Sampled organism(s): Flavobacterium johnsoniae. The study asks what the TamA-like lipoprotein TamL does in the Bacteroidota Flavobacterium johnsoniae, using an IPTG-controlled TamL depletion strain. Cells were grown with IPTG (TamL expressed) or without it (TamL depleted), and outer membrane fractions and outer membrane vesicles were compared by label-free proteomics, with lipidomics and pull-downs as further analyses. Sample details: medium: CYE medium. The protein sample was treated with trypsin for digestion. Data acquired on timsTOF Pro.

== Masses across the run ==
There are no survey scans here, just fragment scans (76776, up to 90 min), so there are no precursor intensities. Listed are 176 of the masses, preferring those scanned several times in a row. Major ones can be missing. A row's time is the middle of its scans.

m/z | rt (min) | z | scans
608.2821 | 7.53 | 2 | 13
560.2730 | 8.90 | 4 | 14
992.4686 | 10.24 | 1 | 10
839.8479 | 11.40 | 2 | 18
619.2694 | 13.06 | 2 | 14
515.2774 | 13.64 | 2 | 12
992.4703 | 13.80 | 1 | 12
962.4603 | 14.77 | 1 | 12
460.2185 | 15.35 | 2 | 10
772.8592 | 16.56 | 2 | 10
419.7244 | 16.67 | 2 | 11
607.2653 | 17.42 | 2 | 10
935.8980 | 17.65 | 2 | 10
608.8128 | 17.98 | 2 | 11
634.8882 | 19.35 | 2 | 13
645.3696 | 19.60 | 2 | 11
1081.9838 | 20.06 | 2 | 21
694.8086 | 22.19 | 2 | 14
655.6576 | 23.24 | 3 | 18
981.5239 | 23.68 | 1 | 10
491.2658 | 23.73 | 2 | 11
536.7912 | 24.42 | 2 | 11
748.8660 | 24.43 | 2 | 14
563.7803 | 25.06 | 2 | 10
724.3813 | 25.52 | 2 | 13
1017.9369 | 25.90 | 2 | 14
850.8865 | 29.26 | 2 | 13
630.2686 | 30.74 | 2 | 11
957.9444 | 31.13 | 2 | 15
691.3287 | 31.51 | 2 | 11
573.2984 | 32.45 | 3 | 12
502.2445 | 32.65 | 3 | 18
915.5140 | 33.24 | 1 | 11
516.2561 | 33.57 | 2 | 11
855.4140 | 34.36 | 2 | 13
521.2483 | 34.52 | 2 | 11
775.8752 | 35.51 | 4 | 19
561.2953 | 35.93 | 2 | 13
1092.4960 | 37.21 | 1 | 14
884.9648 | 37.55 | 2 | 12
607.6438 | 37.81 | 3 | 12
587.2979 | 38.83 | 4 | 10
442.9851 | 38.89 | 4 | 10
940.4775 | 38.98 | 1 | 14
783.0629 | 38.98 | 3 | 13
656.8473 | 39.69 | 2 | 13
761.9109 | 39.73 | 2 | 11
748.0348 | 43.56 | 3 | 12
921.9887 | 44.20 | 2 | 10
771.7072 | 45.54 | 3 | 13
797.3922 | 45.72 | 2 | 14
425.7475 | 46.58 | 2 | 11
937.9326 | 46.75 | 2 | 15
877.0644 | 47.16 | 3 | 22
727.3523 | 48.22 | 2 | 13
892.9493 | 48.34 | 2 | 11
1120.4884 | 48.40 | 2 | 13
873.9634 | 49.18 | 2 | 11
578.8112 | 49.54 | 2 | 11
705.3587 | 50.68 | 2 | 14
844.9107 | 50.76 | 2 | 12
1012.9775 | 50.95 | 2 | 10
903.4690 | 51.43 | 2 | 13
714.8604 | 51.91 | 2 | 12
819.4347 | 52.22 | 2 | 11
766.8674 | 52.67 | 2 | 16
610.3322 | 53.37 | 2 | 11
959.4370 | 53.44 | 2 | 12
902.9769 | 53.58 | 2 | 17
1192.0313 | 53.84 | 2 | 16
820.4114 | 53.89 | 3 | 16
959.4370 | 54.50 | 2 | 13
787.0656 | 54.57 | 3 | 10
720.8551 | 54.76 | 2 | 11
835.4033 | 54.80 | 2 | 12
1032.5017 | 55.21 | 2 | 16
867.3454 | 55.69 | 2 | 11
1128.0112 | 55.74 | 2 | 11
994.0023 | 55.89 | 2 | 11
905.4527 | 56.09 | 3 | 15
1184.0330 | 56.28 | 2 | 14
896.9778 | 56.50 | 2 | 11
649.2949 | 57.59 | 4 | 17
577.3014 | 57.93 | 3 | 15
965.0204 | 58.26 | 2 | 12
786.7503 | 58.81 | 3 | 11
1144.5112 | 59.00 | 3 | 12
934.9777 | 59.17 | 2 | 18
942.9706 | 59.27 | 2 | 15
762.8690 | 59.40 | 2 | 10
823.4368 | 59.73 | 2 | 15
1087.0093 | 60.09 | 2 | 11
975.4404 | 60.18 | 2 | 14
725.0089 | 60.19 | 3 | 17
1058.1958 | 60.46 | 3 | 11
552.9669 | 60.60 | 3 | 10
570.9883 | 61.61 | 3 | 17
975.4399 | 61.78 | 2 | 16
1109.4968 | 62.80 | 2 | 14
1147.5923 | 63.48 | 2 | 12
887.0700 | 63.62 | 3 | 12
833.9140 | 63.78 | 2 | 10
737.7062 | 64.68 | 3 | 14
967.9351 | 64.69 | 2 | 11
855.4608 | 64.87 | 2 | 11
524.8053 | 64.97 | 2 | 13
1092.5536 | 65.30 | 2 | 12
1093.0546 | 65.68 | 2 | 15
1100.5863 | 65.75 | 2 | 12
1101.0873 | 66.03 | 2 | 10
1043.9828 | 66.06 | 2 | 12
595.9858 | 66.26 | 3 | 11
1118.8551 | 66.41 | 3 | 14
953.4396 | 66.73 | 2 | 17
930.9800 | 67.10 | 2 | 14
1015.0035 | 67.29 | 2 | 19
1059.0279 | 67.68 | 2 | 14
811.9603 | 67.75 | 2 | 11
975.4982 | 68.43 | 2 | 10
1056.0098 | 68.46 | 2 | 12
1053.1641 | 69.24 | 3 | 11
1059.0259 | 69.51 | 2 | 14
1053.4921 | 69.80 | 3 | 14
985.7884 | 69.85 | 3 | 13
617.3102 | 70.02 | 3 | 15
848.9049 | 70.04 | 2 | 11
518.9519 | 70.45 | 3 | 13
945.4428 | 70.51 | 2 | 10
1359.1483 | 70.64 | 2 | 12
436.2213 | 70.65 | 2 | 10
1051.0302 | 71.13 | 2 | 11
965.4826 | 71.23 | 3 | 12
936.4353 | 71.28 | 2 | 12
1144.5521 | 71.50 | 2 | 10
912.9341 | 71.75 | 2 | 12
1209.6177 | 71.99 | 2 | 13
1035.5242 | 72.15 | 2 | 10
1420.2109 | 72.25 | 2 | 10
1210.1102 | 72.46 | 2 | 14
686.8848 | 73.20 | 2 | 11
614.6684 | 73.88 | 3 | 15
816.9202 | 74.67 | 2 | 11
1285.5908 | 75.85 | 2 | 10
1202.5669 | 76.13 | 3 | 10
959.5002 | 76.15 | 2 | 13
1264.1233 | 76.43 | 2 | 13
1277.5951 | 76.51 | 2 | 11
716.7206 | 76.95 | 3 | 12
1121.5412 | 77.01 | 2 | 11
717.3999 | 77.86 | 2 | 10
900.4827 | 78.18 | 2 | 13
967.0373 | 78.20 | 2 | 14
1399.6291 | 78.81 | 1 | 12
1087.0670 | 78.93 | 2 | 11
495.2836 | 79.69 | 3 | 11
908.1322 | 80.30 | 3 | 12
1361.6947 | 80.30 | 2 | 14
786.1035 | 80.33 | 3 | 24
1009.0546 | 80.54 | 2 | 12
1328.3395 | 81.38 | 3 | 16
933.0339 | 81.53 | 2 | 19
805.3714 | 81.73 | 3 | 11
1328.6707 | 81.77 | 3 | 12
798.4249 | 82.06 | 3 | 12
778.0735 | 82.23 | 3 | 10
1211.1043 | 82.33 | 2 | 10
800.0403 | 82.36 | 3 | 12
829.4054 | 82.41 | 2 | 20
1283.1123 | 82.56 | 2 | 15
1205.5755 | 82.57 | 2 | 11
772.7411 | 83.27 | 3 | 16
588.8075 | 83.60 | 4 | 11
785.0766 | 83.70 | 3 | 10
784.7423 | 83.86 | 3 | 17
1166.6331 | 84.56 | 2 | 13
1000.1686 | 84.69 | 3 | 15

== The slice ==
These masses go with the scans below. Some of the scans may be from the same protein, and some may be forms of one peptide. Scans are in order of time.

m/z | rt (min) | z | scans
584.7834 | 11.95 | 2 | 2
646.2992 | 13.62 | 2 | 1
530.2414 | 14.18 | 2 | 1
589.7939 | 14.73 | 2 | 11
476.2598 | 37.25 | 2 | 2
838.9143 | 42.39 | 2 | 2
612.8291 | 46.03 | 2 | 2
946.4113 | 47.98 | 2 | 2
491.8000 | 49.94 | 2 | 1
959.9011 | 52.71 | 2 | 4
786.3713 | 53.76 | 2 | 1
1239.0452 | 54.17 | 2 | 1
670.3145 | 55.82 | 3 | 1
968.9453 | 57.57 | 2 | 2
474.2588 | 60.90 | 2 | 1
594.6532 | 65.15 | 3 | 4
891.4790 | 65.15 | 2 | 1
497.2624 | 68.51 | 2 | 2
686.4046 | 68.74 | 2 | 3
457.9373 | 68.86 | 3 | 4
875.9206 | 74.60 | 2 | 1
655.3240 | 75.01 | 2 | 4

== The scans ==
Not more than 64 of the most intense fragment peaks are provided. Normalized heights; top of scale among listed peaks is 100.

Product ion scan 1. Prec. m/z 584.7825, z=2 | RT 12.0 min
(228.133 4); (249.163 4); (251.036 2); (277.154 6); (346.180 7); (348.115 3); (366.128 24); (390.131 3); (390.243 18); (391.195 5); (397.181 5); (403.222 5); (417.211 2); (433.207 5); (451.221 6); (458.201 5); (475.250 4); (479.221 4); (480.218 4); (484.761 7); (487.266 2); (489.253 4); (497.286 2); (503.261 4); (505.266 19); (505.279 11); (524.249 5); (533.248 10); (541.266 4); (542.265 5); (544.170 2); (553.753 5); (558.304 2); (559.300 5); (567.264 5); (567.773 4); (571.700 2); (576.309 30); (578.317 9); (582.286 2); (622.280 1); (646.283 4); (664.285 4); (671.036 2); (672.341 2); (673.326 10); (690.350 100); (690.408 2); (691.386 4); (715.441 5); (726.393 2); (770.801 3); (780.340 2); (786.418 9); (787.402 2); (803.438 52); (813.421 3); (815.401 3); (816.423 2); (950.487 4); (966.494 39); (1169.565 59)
Peak labels:
m/z 690.350: y6
m/z 803.438: y7
m/z 966.494: y8
m/z 576.309: y5
m/z 366.128: b3
m/z 390.243: y3
m/z 505.279: y4
m/z 673.326: y6-NH3
m/z 786.418: y7-NH3
m/z 277.154: int(YL)
m/z 391.195: int(YLN)
m/z 479.221: b4
m/z 646.283: b6-H2O
m/z 664.285: b6
m/z 228.133: int(LN)
m/z 541.266: y9²⁺
m/z 348.115: b3-H2O
m/z 487.266: y4-H2O
m/z 558.304: y5-H2O
m/z 672.341: y6-H2O
ID: SDYLNADSKR
Confidence: confident, 99%
Competing matches: none
Source protein: Copper-containing nitrite reductase (SAMN05444388_105164, A0A1M5NZE9)

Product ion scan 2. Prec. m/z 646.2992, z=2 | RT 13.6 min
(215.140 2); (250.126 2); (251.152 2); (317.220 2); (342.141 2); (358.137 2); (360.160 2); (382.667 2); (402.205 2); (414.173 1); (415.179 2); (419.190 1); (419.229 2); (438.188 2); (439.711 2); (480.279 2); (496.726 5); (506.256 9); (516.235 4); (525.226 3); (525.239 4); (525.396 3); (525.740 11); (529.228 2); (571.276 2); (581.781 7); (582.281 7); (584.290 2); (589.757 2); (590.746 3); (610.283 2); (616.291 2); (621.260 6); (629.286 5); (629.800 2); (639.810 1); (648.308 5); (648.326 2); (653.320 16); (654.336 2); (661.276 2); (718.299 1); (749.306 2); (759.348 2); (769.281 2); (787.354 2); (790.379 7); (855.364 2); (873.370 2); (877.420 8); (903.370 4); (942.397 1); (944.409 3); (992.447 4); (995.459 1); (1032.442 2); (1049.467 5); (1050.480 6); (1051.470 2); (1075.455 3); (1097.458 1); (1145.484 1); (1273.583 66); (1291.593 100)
Peak labels:
m/z 1291.593: precursor
m/z 653.320: y6
m/z 506.256: y5
m/z 877.420: y8
m/z 582.281: y11²⁺ M+1
m/z 581.781: y11²⁺
m/z 790.379: y7
m/z 1050.480: y10 M+1
m/z 621.260: b6-H2O
m/z 496.726: y9²⁺
m/z 1049.467: y10
m/z 525.239: y10²⁺
m/z 992.447: y9
m/z 516.235: y10-H2O²⁺
m/z 855.364: b8-H2O
m/z 419.229: y4
m/z 215.140: a2
m/z 1032.442: y10-NH3
m/z 402.205: y4-NH3
m/z 415.179: b4
m/z 873.370: b8
m/z 942.397: b9-H2O
m/z 1145.484: b11
ID: EIGDSHFSSNAK
Confidence: confident, 99%
Competing matches: none
Source protein: GTP cyclohydrolase 1 (folE, A5FHM7)

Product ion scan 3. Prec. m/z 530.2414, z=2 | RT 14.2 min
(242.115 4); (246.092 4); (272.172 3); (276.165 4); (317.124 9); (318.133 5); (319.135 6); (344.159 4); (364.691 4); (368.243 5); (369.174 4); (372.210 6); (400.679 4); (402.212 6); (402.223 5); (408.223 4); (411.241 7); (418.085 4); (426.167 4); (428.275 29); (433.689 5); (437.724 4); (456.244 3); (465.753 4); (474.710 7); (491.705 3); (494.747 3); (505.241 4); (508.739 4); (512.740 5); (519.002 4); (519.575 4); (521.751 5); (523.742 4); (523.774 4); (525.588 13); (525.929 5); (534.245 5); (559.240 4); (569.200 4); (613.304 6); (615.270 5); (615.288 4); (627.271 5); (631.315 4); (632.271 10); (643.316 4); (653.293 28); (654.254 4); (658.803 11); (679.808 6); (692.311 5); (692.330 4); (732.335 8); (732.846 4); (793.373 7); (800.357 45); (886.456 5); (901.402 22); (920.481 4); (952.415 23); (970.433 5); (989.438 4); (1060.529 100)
Peak labels:
m/z 800.357: y6
m/z 653.293: y5
m/z 901.402: y7
m/z 970.433: y8-H2O
m/z 242.115: b3-H2O
m/z 400.679: y6²⁺
ID: ASTFDNNYK
Confidence: fairly confident, 90%
Competing matches: none
Source protein: GTP cyclohydrolase 1 (folE, A5FHM7)

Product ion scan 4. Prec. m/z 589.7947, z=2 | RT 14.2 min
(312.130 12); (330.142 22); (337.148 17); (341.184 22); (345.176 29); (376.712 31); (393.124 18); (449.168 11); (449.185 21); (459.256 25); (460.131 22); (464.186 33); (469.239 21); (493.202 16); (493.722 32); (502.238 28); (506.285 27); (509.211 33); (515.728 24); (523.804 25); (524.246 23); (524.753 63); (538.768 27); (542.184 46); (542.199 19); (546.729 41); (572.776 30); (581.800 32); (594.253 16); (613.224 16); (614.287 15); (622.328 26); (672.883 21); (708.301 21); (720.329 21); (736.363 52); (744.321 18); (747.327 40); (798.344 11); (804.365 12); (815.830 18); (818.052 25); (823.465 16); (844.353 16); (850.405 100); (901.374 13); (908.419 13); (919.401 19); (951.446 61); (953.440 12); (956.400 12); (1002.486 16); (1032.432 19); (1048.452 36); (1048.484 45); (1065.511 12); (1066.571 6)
Peak labels:
m/z 850.405: y7
m/z 951.446: y8
m/z 736.363: y6
m/z 1048.484: y9-NH3
m/z 622.328: y5
m/z 459.256: y4
m/z 524.246: y9-H2O²⁺
m/z 341.184: y3-NH3
m/z 330.142: int(NTN)
m/z 720.329: b6
m/z 493.202: int(TNNY)
m/z 804.365: b7-NH3
m/z 1065.511: y9
m/z 312.130: int(NTN-H2O)
ID: INTNNYTNPK
Confidence: confident, 99%
Competing matches: none
Source protein: Knr4/Smi1-like domain-containing protein (Fjoh_4614, A5FAZ7)

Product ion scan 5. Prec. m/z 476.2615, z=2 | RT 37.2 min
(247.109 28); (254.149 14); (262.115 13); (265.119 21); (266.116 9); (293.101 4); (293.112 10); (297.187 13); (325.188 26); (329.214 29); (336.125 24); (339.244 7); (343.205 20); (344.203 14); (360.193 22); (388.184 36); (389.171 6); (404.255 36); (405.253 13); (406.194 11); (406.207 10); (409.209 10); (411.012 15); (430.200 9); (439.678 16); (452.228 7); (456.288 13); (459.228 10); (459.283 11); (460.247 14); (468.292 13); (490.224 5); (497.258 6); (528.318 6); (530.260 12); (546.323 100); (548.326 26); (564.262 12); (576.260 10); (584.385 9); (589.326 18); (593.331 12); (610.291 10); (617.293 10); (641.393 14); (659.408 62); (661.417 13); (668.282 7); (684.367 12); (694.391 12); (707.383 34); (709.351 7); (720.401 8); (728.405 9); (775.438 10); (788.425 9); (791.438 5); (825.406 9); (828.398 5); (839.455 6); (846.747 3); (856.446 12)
Peak labels:
m/z 546.323: y6
m/z 659.408: y7
m/z 388.184: b3-H2O
m/z 404.255: y4
m/z 265.119: a2
m/z 641.393: y7-H2O
m/z 530.260: b5-H2O
m/z 406.194: b3
m/z 459.228: b4-H2O
m/z 617.293: b6-H2O
m/z 293.112: b2
m/z 528.318: y6-H2O
ID: EYLAASLKG
Confidence: fairly confident, 90%
Competing matches: none
Source protein: Succinate dehydrogenase / fumarate reductase iron-sulfur subunit (SAMN05444388_109144, A0A1M6NXJ4)

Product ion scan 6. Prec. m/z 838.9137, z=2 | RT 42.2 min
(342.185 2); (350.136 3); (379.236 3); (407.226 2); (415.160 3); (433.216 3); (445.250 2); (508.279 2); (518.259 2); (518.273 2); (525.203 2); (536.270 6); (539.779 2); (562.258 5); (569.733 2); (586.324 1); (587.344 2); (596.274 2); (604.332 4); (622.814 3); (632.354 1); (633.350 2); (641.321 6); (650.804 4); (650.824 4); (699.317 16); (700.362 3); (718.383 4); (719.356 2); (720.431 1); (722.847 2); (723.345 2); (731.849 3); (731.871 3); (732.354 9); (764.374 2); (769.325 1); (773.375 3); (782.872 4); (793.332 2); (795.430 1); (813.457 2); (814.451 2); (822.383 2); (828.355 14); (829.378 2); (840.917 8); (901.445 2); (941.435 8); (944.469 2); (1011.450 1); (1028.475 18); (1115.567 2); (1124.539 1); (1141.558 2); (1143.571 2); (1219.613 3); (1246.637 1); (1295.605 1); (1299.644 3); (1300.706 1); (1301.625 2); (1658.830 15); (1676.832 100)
Peak labels:
m/z 1676.832: precursor
m/z 1028.475: y9
m/z 699.317: y6
m/z 828.355: y7
m/z 941.435: y8
m/z 536.270: b5
m/z 641.321: y12-H2O²⁺
m/z 562.258: y5
m/z 718.383: b7-H2O
m/z 731.849: y13²⁺
m/z 773.375: y14-H2O²⁺
m/z 433.216: y4
m/z 1299.644: y12
m/z 622.814: b11²⁺
m/z 723.345: b13²⁺
m/z 1141.558: y10
m/z 518.259: b5-H2O
m/z 722.847: y13-H2O²⁺
m/z 508.279: a5
m/z 1115.567: b10
m/z 1011.450: y9-NH3
m/z 1124.539: y10-NH3
ID: LTYGTISLEHESNGR
Confidence: confident, 99%
Competing matches: none
Source protein: Phosphatidylcholine 1-acylhydrolase (SAMN05444388_10277, A0A1M5IGF8)

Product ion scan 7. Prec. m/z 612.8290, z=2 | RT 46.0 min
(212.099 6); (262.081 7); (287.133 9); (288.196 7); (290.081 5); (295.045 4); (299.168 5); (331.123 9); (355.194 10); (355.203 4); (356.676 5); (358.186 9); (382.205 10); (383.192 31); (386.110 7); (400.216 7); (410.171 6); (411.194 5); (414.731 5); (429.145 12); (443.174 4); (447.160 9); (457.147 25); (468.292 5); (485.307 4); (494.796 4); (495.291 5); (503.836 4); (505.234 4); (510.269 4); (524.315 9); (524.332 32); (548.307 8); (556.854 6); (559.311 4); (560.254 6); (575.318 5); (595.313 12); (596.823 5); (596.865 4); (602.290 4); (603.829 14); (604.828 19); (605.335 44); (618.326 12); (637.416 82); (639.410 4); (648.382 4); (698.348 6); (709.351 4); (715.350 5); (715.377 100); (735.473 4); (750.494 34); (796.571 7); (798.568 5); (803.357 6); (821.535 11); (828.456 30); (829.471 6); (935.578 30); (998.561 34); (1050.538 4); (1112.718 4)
Peak labels:
m/z 637.416: y5
m/z 750.494: y6
m/z 524.332: y4
m/z 935.578: y8
m/z 457.147: b4-H2O
m/z 603.829: precursor-H2O²⁺
m/z 821.535: y7
m/z 548.307: y9²⁺
m/z 386.110: b3-H2O
m/z 290.081: b2
m/z 468.292: y8²⁺
m/z 1050.538: b9
ID: EC[Carbamidomethyl]NAIIHVLR
Confidence: confident, 99%
Competing matches: none
Source protein: Ribosome-binding ATPase YchF (ychF, A5FH20)

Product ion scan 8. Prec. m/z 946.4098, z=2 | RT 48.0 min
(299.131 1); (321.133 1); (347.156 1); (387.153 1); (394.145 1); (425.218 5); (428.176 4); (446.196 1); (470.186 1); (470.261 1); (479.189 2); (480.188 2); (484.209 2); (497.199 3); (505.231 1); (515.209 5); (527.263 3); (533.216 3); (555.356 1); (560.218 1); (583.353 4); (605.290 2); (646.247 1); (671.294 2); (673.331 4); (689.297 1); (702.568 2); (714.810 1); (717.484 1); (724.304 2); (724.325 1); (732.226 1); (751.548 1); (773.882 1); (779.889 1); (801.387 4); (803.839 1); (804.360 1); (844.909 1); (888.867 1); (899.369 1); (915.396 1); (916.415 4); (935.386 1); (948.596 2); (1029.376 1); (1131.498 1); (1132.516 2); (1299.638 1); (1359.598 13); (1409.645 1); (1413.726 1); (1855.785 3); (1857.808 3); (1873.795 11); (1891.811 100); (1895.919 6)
Peak labels:
m/z 1891.811: precursor
m/z 1359.598: y12
m/z 515.209: b6-H2O
m/z 425.218: y3
m/z 428.176: b5-H2O
m/z 673.331: y5
m/z 801.387: y7
m/z 916.415: y8
m/z 533.216: b6
m/z 671.294: y12-H2O²⁺
m/z 1131.498: y10
m/z 347.156: int(TGTS)
m/z 714.810: y13-H2O²⁺
m/z 446.196: b5
ID: EGTGTSPMNTDGAFTSYR
Confidence: fairly confident, 90%
Competing matches: none
Source protein: Hypothetical lipoprotein (Fjoh_0050, A5FNX9)

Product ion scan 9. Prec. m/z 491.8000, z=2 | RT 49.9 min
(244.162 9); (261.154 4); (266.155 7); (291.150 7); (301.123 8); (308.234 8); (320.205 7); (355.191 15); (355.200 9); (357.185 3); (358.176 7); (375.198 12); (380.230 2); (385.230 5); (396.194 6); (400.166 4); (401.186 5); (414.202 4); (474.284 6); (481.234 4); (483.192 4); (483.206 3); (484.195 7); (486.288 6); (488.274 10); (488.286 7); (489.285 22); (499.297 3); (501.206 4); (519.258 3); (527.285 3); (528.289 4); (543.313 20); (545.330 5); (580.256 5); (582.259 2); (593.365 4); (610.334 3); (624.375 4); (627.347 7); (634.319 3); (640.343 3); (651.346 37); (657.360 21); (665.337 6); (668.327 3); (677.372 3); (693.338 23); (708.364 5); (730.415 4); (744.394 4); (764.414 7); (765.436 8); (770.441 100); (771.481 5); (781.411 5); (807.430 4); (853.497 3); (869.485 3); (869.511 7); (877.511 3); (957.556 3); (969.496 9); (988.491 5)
Peak labels:
m/z 770.441: y7
m/z 657.360: y6
m/z 543.313: y5
m/z 355.200: y3-H2O
m/z 244.162: y2
m/z 308.234: b3-H2O
m/z 869.511: y8
m/z 486.288: y4
m/z 593.365: b6-NH3
ID: IVLNGLEPK
Confidence: confident, 99%
Competing matches: none
Source protein: Anaerobic ribonucleoside-triphosphate reductase (Fjoh_4058, A5FCK4)
Likely interfering peptide: EAYHPILYLNNK, charge 3, m/z 492.26; its peaks: y2 261.154, y3 375.198, y4 488.286, b4 501.206, y5 651.346, y7 877.511

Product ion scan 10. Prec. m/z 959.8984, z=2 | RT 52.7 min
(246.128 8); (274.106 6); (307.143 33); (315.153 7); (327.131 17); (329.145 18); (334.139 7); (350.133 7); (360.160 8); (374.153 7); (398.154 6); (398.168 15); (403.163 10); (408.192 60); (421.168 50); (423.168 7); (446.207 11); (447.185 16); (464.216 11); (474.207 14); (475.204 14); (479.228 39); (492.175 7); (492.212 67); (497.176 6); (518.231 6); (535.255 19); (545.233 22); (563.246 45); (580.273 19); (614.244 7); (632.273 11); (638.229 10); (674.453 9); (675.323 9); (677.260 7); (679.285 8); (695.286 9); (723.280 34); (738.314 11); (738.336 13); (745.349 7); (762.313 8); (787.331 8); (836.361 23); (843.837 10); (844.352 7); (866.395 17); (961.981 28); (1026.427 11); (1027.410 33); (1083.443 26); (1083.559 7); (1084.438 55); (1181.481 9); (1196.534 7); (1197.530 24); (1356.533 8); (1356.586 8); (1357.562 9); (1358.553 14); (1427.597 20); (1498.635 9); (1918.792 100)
Peak labels:
m/z 1918.792: precursor
m/z 492.212: b5
m/z 408.192: y3
m/z 421.168: b4
m/z 563.246: b6
m/z 479.228: y4
m/z 723.280: b7
m/z 307.143: y2
m/z 1083.443: y10
m/z 836.361: b8
m/z 545.233: b6-H2O
m/z 1427.597: y13
m/z 535.255: a6
m/z 329.145: int(DAAA)
m/z 866.395: y8
m/z 474.207: b5-H2O
m/z 738.336: y6
m/z 1026.427: y9
m/z 464.216: a5
m/z 403.163: b4-H2O
m/z 695.286: a7
m/z 1181.481: b12
m/z 1498.635: y14
m/z 1356.533: y12
m/z 334.139: int(FDA)
m/z 350.133: b3
m/z 374.153: int(AAAC[Carbamidomethyl])
m/z 1196.534: y11
ID: SFDAAAC[Carbamidomethyl]IGC[Carbamidomethyl]GAC[Carbamidomethyl]VATC[Carbamidomethyl]K
Confidence: confident, 99%
Competing matches: none
Source protein: Succinate dehydrogenase / fumarate reductase iron-sulfur subunit (SAMN05444388_109144, A0A1M6NXJ4)

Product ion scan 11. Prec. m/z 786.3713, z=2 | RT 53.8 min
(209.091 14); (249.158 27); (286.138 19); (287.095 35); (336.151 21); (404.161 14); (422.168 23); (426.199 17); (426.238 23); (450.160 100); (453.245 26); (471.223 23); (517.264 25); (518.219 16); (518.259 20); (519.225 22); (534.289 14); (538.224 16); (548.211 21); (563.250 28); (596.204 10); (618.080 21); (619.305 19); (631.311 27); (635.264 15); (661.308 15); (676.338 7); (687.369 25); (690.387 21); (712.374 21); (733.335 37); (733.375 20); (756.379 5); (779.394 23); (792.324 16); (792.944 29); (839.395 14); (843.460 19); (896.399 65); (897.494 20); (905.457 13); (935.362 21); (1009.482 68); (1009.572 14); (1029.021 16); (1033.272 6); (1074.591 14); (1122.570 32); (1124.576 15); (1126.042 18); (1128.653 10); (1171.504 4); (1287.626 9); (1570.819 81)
Peak labels:
m/z 450.160: b4
m/z 1009.482: y9
m/z 896.399: y8
m/z 733.335: y7
m/z 287.095: b3
m/z 1122.570: y10
m/z 563.250: b5
m/z 517.264: y5
m/z 422.168: a4
m/z 839.395: b7
m/z 676.338: b6
ID: NGDYLLYDTDPASK
Confidence: fairly confident, 90%
Competing matches: none
Source protein: Knr4/Smi1-like domain-containing protein (Fjoh_4614, A5FAZ7)

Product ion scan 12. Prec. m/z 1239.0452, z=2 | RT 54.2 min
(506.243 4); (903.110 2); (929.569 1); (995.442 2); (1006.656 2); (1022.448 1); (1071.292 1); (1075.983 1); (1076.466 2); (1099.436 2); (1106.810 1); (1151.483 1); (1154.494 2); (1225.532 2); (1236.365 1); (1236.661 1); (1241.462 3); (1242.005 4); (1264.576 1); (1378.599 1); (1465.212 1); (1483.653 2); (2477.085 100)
Peak labels:
m/z 2477.085: precursor
m/z 506.243: y4
m/z 995.442: y8
m/z 1075.983: y19²⁺
m/z 1264.576: y11
m/z 1378.599: y12
ID: YYPYNPVSDNPATPNYDETEK
Confidence: fairly confident, 90%
Competing matches: none
Source protein: Hypothetical lipoprotein (Fjoh_0050, A5FNX9)

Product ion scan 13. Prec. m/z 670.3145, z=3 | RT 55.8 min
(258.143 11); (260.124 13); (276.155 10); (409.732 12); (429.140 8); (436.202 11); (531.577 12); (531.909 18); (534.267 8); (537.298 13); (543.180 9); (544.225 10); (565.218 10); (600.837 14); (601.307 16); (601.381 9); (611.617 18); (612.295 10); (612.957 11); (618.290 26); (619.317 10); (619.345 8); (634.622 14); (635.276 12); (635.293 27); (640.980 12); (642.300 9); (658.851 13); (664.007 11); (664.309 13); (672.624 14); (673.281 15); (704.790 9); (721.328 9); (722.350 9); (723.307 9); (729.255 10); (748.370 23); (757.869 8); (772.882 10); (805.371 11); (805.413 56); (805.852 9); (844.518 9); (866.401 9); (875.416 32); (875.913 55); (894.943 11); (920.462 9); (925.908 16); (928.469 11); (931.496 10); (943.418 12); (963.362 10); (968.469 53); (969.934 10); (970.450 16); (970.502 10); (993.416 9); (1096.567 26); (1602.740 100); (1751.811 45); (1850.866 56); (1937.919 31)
Compared with scan 3, the neutral mass is about 949.45 Da heavier. Moved by the same mass, divided by the ion's charge: that scan's y5 to 1602.740 (y13 here), y6²⁺ to 875.416 (y14²⁺ here), y7 to 1850.866 (y15 here).
Peak labels:
m/z 1602.740: y13
m/z 805.413: y7
m/z 1850.866: y15
m/z 875.913: y14²⁺ M+1
m/z 968.469: y8
m/z 875.416: y14²⁺
m/z 1937.919: y16
m/z 1096.567: y9
m/z 664.309: precursor-H2O³⁺
m/z 260.124: b3
m/z 258.143: y2-H2O
m/z 276.155: y2
m/z 866.401: y14-H2O²⁺
m/z 619.345: y5
ID: ASTFDNNYKYGEMLVEK
Confidence: confident, 99%
Competing matches: none
Source protein: GTP cyclohydrolase 1 (folE, A5FHM7)

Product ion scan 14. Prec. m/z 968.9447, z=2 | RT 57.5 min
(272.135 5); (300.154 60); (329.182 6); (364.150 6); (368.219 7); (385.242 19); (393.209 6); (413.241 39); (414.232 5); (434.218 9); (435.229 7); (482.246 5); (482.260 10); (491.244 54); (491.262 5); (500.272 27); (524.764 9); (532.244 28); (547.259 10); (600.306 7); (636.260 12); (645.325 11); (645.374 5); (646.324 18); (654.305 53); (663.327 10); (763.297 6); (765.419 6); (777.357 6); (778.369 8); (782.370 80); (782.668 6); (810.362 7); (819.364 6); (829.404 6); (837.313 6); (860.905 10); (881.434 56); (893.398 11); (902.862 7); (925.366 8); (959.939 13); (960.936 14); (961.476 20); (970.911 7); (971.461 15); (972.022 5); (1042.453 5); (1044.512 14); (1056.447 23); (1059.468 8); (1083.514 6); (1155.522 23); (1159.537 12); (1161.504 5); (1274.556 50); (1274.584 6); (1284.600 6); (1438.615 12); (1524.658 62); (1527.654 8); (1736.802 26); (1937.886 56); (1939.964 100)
Peak labels:
m/z 782.370: y7
m/z 1524.658: y13
m/z 300.154: b3
m/z 881.434: y8
m/z 491.244: y5
m/z 654.305: y6
m/z 1274.556: y11
m/z 413.241: b4
m/z 500.272: b5
m/z 1736.802: y15
m/z 1056.447: b9
m/z 1155.522: b10
m/z 385.242: a4
m/z 1044.512: y9
m/z 959.939: precursor-H2O²⁺
m/z 1159.537: y10
m/z 645.325: b6-H2O
m/z 893.398: b8
m/z 663.327: b6
m/z 482.260: b5-H2O
m/z 434.218: y4
m/z 778.369: b7
m/z 810.362: y14-H2O²⁺
m/z 329.182: y3-H2O
m/z 819.364: y14²⁺
ID: AEVISYDDYVQYGSEAK
Confidence: confident, 99%
Competing matches: none
Source protein: Ribosome-binding ATPase YchF (ychF, A5FH20)

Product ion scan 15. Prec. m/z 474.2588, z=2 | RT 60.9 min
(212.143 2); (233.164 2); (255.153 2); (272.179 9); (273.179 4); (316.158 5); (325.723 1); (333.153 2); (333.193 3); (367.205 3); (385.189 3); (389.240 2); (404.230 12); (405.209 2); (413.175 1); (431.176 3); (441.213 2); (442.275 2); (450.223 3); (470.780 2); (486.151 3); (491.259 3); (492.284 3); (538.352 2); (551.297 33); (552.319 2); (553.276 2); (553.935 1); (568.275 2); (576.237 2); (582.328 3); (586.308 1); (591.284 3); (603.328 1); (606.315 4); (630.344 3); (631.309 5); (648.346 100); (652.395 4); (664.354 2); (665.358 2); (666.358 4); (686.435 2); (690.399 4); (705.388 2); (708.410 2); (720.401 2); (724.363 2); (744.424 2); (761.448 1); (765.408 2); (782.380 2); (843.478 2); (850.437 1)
Peak labels:
m/z 648.346: y6
m/z 551.297: y5
m/z 404.230: y4
m/z 272.179: a2
m/z 631.309: y6-NH3
m/z 316.158: y3-NH3
m/z 630.344: y6-H2O
m/z 333.193: y3
ID: WIPFATGR
Confidence: confident, 98%
Competing matches: none
Source protein: Knr4/Smi1-like domain-containing protein (Fjoh_4614, A5FAZ7)

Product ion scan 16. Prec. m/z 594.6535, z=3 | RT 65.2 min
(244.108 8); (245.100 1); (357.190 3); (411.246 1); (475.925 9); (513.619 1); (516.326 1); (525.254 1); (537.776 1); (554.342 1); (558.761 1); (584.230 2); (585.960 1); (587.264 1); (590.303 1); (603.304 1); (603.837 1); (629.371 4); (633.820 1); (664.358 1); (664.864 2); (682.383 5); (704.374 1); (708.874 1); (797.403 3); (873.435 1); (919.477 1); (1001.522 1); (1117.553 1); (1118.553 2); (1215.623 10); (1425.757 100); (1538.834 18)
Peak labels:
m/z 1425.757: y13
m/z 1538.834: y14
m/z 1215.623: y11
m/z 475.925: y13³⁺
m/z 244.108: b2
m/z 629.371: y6
m/z 357.190: b3
m/z 664.864: y12²⁺
m/z 873.435: y8
m/z 513.619: y14³⁺
m/z 704.374: y13-H2O²⁺
m/z 1001.522: y9
ID: GWIPLVDKEDNPGLTK
Confidence: fairly confident, 90%
Competing matches: none
Source protein: Phosphatidylcholine 1-acylhydrolase (SAMN05444388_10277, A0A1M5IGF8)

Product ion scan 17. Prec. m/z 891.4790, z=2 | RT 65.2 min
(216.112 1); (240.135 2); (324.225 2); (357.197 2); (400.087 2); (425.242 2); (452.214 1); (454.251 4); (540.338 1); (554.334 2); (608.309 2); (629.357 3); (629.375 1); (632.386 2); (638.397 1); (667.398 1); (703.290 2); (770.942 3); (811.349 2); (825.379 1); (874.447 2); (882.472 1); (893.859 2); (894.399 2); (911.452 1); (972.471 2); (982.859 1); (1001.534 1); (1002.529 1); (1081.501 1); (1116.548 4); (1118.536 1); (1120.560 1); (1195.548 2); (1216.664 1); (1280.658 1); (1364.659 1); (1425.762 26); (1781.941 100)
The same neutral mass as scan 16, at another charge and at about the same time. The peaks in common include that scan's b3, y6, y9 and y13.
Peak labels:
m/z 1781.941: precursor
m/z 1425.762: y13
m/z 1116.548: y10
m/z 454.251: b4
m/z 629.357: y6
m/z 608.309: y11²⁺
m/z 357.197: b3
m/z 425.242: int(PLVD)
m/z 882.472: precursor-H2O²⁺
m/z 216.112: a2
m/z 1364.659: b12
m/z 1002.529: y9 M+1
m/z 1001.534: y9
ID: GWIPLVDKEDNPGLTK
Confidence: fairly confident, 90%
Competing matches: none
Source protein: Phosphatidylcholine 1-acylhydrolase (SAMN05444388_10277, A0A1M5IGF8)

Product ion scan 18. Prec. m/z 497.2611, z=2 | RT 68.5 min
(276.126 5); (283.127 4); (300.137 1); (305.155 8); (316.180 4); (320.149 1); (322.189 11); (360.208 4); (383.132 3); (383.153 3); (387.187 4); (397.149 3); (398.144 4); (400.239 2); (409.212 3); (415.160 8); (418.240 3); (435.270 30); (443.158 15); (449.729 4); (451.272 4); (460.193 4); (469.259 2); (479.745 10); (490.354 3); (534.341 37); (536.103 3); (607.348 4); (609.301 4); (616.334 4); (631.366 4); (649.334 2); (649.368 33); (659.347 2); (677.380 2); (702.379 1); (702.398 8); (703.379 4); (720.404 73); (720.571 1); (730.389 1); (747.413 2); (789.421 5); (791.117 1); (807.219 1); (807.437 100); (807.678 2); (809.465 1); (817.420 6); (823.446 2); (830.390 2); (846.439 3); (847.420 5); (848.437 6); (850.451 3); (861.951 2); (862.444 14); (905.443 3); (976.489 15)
Peak labels:
m/z 807.437: y7
m/z 720.404: y6
m/z 534.341: y4
m/z 649.368: y5
m/z 435.270: y3
m/z 322.189: y2
m/z 702.398: y6-H2O
m/z 789.421: y7-H2O
m/z 316.180: y5-H2O²⁺
m/z 703.379: y6-NH3
ID: WSADVLFR
Confidence: confident, 99%
Competing matches: none
Source protein: Phosphatidylcholine 1-acylhydrolase (SAMN05444388_10277, A0A1M5IGF8)

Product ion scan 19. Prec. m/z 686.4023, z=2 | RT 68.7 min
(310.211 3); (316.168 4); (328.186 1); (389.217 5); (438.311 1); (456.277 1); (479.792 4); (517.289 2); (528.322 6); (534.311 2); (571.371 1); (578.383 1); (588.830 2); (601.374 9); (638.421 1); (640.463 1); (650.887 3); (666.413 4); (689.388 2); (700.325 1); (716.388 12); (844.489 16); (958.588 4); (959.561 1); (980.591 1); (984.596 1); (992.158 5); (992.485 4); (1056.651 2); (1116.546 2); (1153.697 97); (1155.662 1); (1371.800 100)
Peak labels:
m/z 1371.800: precursor
m/z 1153.697: y10
m/z 844.489: y7
m/z 716.388: y6
m/z 601.374: y5
m/z 528.322: b5
m/z 389.217: y3
m/z 316.168: b3
m/z 650.887: y11²⁺
m/z 1056.651: y9
m/z 438.311: int(PVIK)
ID: AFPVIKDLVVDR
Confidence: confident, 99%
Competing matches: none
Source protein: Succinate dehydrogenase / fumarate reductase iron-sulfur subunit (SAMN05444388_109144, A0A1M6NXJ4)

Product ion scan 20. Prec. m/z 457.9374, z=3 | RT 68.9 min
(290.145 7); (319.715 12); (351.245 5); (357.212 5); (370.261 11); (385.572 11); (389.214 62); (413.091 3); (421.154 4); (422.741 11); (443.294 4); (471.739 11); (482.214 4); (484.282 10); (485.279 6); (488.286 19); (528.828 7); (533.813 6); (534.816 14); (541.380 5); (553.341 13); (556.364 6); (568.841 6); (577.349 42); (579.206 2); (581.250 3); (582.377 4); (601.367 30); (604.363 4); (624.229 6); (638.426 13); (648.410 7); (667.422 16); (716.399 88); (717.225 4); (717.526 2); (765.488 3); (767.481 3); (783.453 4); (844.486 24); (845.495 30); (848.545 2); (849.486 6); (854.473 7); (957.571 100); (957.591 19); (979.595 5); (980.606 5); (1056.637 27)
The same neutral mass as scan 19, in a different charge state and at about the same time. Shared peaks include scan 19's y3, y5, y6, y7 and y9.
Peak labels:
m/z 957.571: y8
m/z 716.399: y6
m/z 389.214: y3
m/z 577.349: y10²⁺
m/z 601.367: y5
m/z 1056.637: y9
m/z 844.486: y7
m/z 488.286: y4
m/z 422.741: y7²⁺
m/z 528.828: y9²⁺
m/z 290.145: y2
m/z 568.841: y10-NH3²⁺
m/z 357.212: int(IKD)
ID: AFPVIKDLVVDR
Confidence: confident, 99%
Competing matches: none
Source protein: Succinate dehydrogenase / fumarate reductase iron-sulfur subunit (SAMN05444388_109144, A0A1M6NXJ4)

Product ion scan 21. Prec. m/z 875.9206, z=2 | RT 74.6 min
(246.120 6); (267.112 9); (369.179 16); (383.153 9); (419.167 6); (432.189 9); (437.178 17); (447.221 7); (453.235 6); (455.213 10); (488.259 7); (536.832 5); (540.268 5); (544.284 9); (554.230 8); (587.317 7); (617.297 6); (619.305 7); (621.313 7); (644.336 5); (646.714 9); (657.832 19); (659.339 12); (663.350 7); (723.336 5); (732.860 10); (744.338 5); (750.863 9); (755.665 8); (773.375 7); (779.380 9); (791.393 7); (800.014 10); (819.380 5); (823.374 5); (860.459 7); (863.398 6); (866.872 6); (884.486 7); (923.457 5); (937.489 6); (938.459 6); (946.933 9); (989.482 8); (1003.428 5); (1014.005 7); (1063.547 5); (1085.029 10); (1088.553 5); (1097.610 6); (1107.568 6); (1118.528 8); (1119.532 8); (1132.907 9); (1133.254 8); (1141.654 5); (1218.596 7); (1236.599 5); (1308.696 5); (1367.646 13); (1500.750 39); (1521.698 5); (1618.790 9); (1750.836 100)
Peak labels:
m/z 1750.836: precursor
m/z 1500.750: y12
m/z 657.832: y11²⁺
m/z 437.178: b3
m/z 455.213: int(PVEE)
m/z 750.863: y12²⁺
m/z 1119.532: y9 M+1
m/z 989.482: y8
m/z 1118.528: y9
m/z 619.305: y5
m/z 860.459: y7
m/z 419.167: b3-H2O
m/z 744.338: b6-H2O
ID: YSWPVEEIQDSIER
Confidence: fairly confident, 90%
Competing matches: none
Source protein: Anaerobic ribonucleoside-triphosphate reductase (Fjoh_4058, A5FCK4)

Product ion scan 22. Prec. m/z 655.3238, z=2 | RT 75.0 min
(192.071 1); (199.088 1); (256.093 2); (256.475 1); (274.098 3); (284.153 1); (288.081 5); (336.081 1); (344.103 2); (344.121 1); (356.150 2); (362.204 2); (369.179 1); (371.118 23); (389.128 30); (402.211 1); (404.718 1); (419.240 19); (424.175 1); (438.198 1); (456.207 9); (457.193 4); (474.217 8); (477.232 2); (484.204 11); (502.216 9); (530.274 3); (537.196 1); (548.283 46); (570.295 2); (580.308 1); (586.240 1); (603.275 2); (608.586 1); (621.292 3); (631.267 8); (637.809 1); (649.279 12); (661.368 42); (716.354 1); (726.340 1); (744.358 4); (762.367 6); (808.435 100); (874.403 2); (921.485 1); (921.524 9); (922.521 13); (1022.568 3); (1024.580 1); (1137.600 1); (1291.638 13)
Peak labels:
m/z 808.435: y6
m/z 548.283: y4
m/z 661.368: y5
m/z 389.128: b4
m/z 371.118: b4-H2O
m/z 419.240: y3
m/z 649.279: b6
m/z 484.204: b5-H2O
m/z 502.216: b5
m/z 921.524: y7
m/z 631.267: b6-H2O
m/z 474.217: a5
m/z 762.367: b7
m/z 288.081: b3
m/z 744.358: b7-H2O
m/z 621.292: a6
m/z 1022.568: y8
m/z 530.274: y4-H2O
m/z 477.232: int(DTIF)
m/z 404.718: y6²⁺
m/z 1137.600: y9
m/z 402.211: y3-NH3
ID: DGDTIFIEPFR
Confidence: confident, 99%
Competing matches: none
Source protein: Succinate dehydrogenase / fumarate reductase iron-sulfur subunit (SAMN05444388_109144, A0A1M6NXJ4)

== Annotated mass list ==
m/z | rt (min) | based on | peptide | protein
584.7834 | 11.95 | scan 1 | SDYLNADSKR | Copper-containing nitrite reductase (A0A1M5NZE9)
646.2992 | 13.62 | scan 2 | EIGDSHFSSNAK | folE
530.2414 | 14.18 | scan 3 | ASTFDNNYK | folE
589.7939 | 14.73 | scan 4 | INTNNYTNPK | Knr4/Smi1-like domain-containing protein (A5FAZ7)
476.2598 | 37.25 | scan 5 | EYLAASLKG | Succinate dehydrogenase / fumarate reductase iron-sulfur subunit (A0A1M6NXJ4)
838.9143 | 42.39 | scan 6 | LTYGTISLEHESNGR | Phosphatidylcholine 1-acylhydrolase (A0A1M5IGF8)
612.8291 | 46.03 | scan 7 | EC[Carbamidomethyl]NAIIHVLR | ychF
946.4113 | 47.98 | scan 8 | EGTGTSPMNTDGAFTSYR | Hypothetical lipoprotein (A5FNX9)
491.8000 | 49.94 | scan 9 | IVLNGLEPK | Anaerobic ribonucleoside-triphosphate reductase (A5FCK4)
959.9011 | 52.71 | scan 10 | SFDAAAC[Carbamidomethyl]IGC[Carbamidomethyl]GAC[Carbamidomethyl]VATC[Carbamidomethyl]K | Succinate dehydrogenase / fumarate reductase iron-sulfur subunit (A0A1M6NXJ4)
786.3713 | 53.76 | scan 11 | NGDYLLYDTDPASK | Knr4/Smi1-like domain-containing protein (A5FAZ7)
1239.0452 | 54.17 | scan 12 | YYPYNPVSDNPATPNYDETEK | Hypothetical lipoprotein (A5FNX9)
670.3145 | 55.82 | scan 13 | ASTFDNNYKYGEMLVEK | folE
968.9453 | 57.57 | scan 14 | AEVISYDDYVQYGSEAK | ychF
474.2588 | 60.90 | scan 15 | WIPFATGR | Knr4/Smi1-like domain-containing protein (A5FAZ7)
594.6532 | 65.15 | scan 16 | GWIPLVDKEDNPGLTK | Phosphatidylcholine 1-acylhydrolase (A0A1M5IGF8)
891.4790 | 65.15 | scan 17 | GWIPLVDKEDNPGLTK | Phosphatidylcholine 1-acylhydrolase (A0A1M5IGF8)
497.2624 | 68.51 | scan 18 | WSADVLFR | Phosphatidylcholine 1-acylhydrolase (A0A1M5IGF8)
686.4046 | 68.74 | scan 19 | AFPVIKDLVVDR | Succinate dehydrogenase / fumarate reductase iron-sulfur subunit (A0A1M6NXJ4)
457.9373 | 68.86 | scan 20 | AFPVIKDLVVDR | Succinate dehydrogenase / fumarate reductase iron-sulfur subunit (A0A1M6NXJ4)
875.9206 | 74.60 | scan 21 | YSWPVEEIQDSIER | Anaerobic ribonucleoside-triphosphate reductase (A5FCK4)
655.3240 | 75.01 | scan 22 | DGDTIFIEPFR | Succinate dehydrogenase / fumarate reductase iron-sulfur subunit (A0A1M6NXJ4)

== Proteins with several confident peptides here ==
- Scans 2, 3 and 13: 3 peptides of GTP cyclohydrolase 1 (folE, A5FHM7). These scans cover residues 10-21 and 87-103 of its 223 residues.
- Scans 4, 11 and 15: 3 peptides of Knr4/Smi1-like domain-containing protein (Fjoh_4614, A5FAZ7). These scans cover residues 269-300 of its 350 residues.
- Scans 5, 10, 19, 20 and 22: 4 peptides of Succinate dehydrogenase / fumarate reductase iron-sulfur subunit (SAMN05444388_109144, A0A1M6NXJ4). These scans cover residues 93-103, 106-117, 154-171 and 240-248 of its 248 residues.
- Scans 6, 16, 17 and 18: 3 peptides of Phosphatidylcholine 1-acylhydrolase (SAMN05444388_10277, A0A1M5IGF8). These scans cover residues 127-141, 170-185 and 203-210 of its 273 residues.
- Scans 7 and 14: 2 peptides of Ribosome-binding ATPase YchF (ychF, A5FH20). These scans cover residues 94-103 and 320-336 of its 364 residues.
- Scans 8 and 12: 2 peptides of Hypothetical lipoprotein (Fjoh_0050, A5FNX9). These scans cover residues 116-133 and 318-338 of its 388 residues.
- Scans 9 and 21: 2 peptides of Anaerobic ribonucleoside-triphosphate reductase (Fjoh_4058, A5FCK4). These scans cover residues 42-64 of its 707 residues.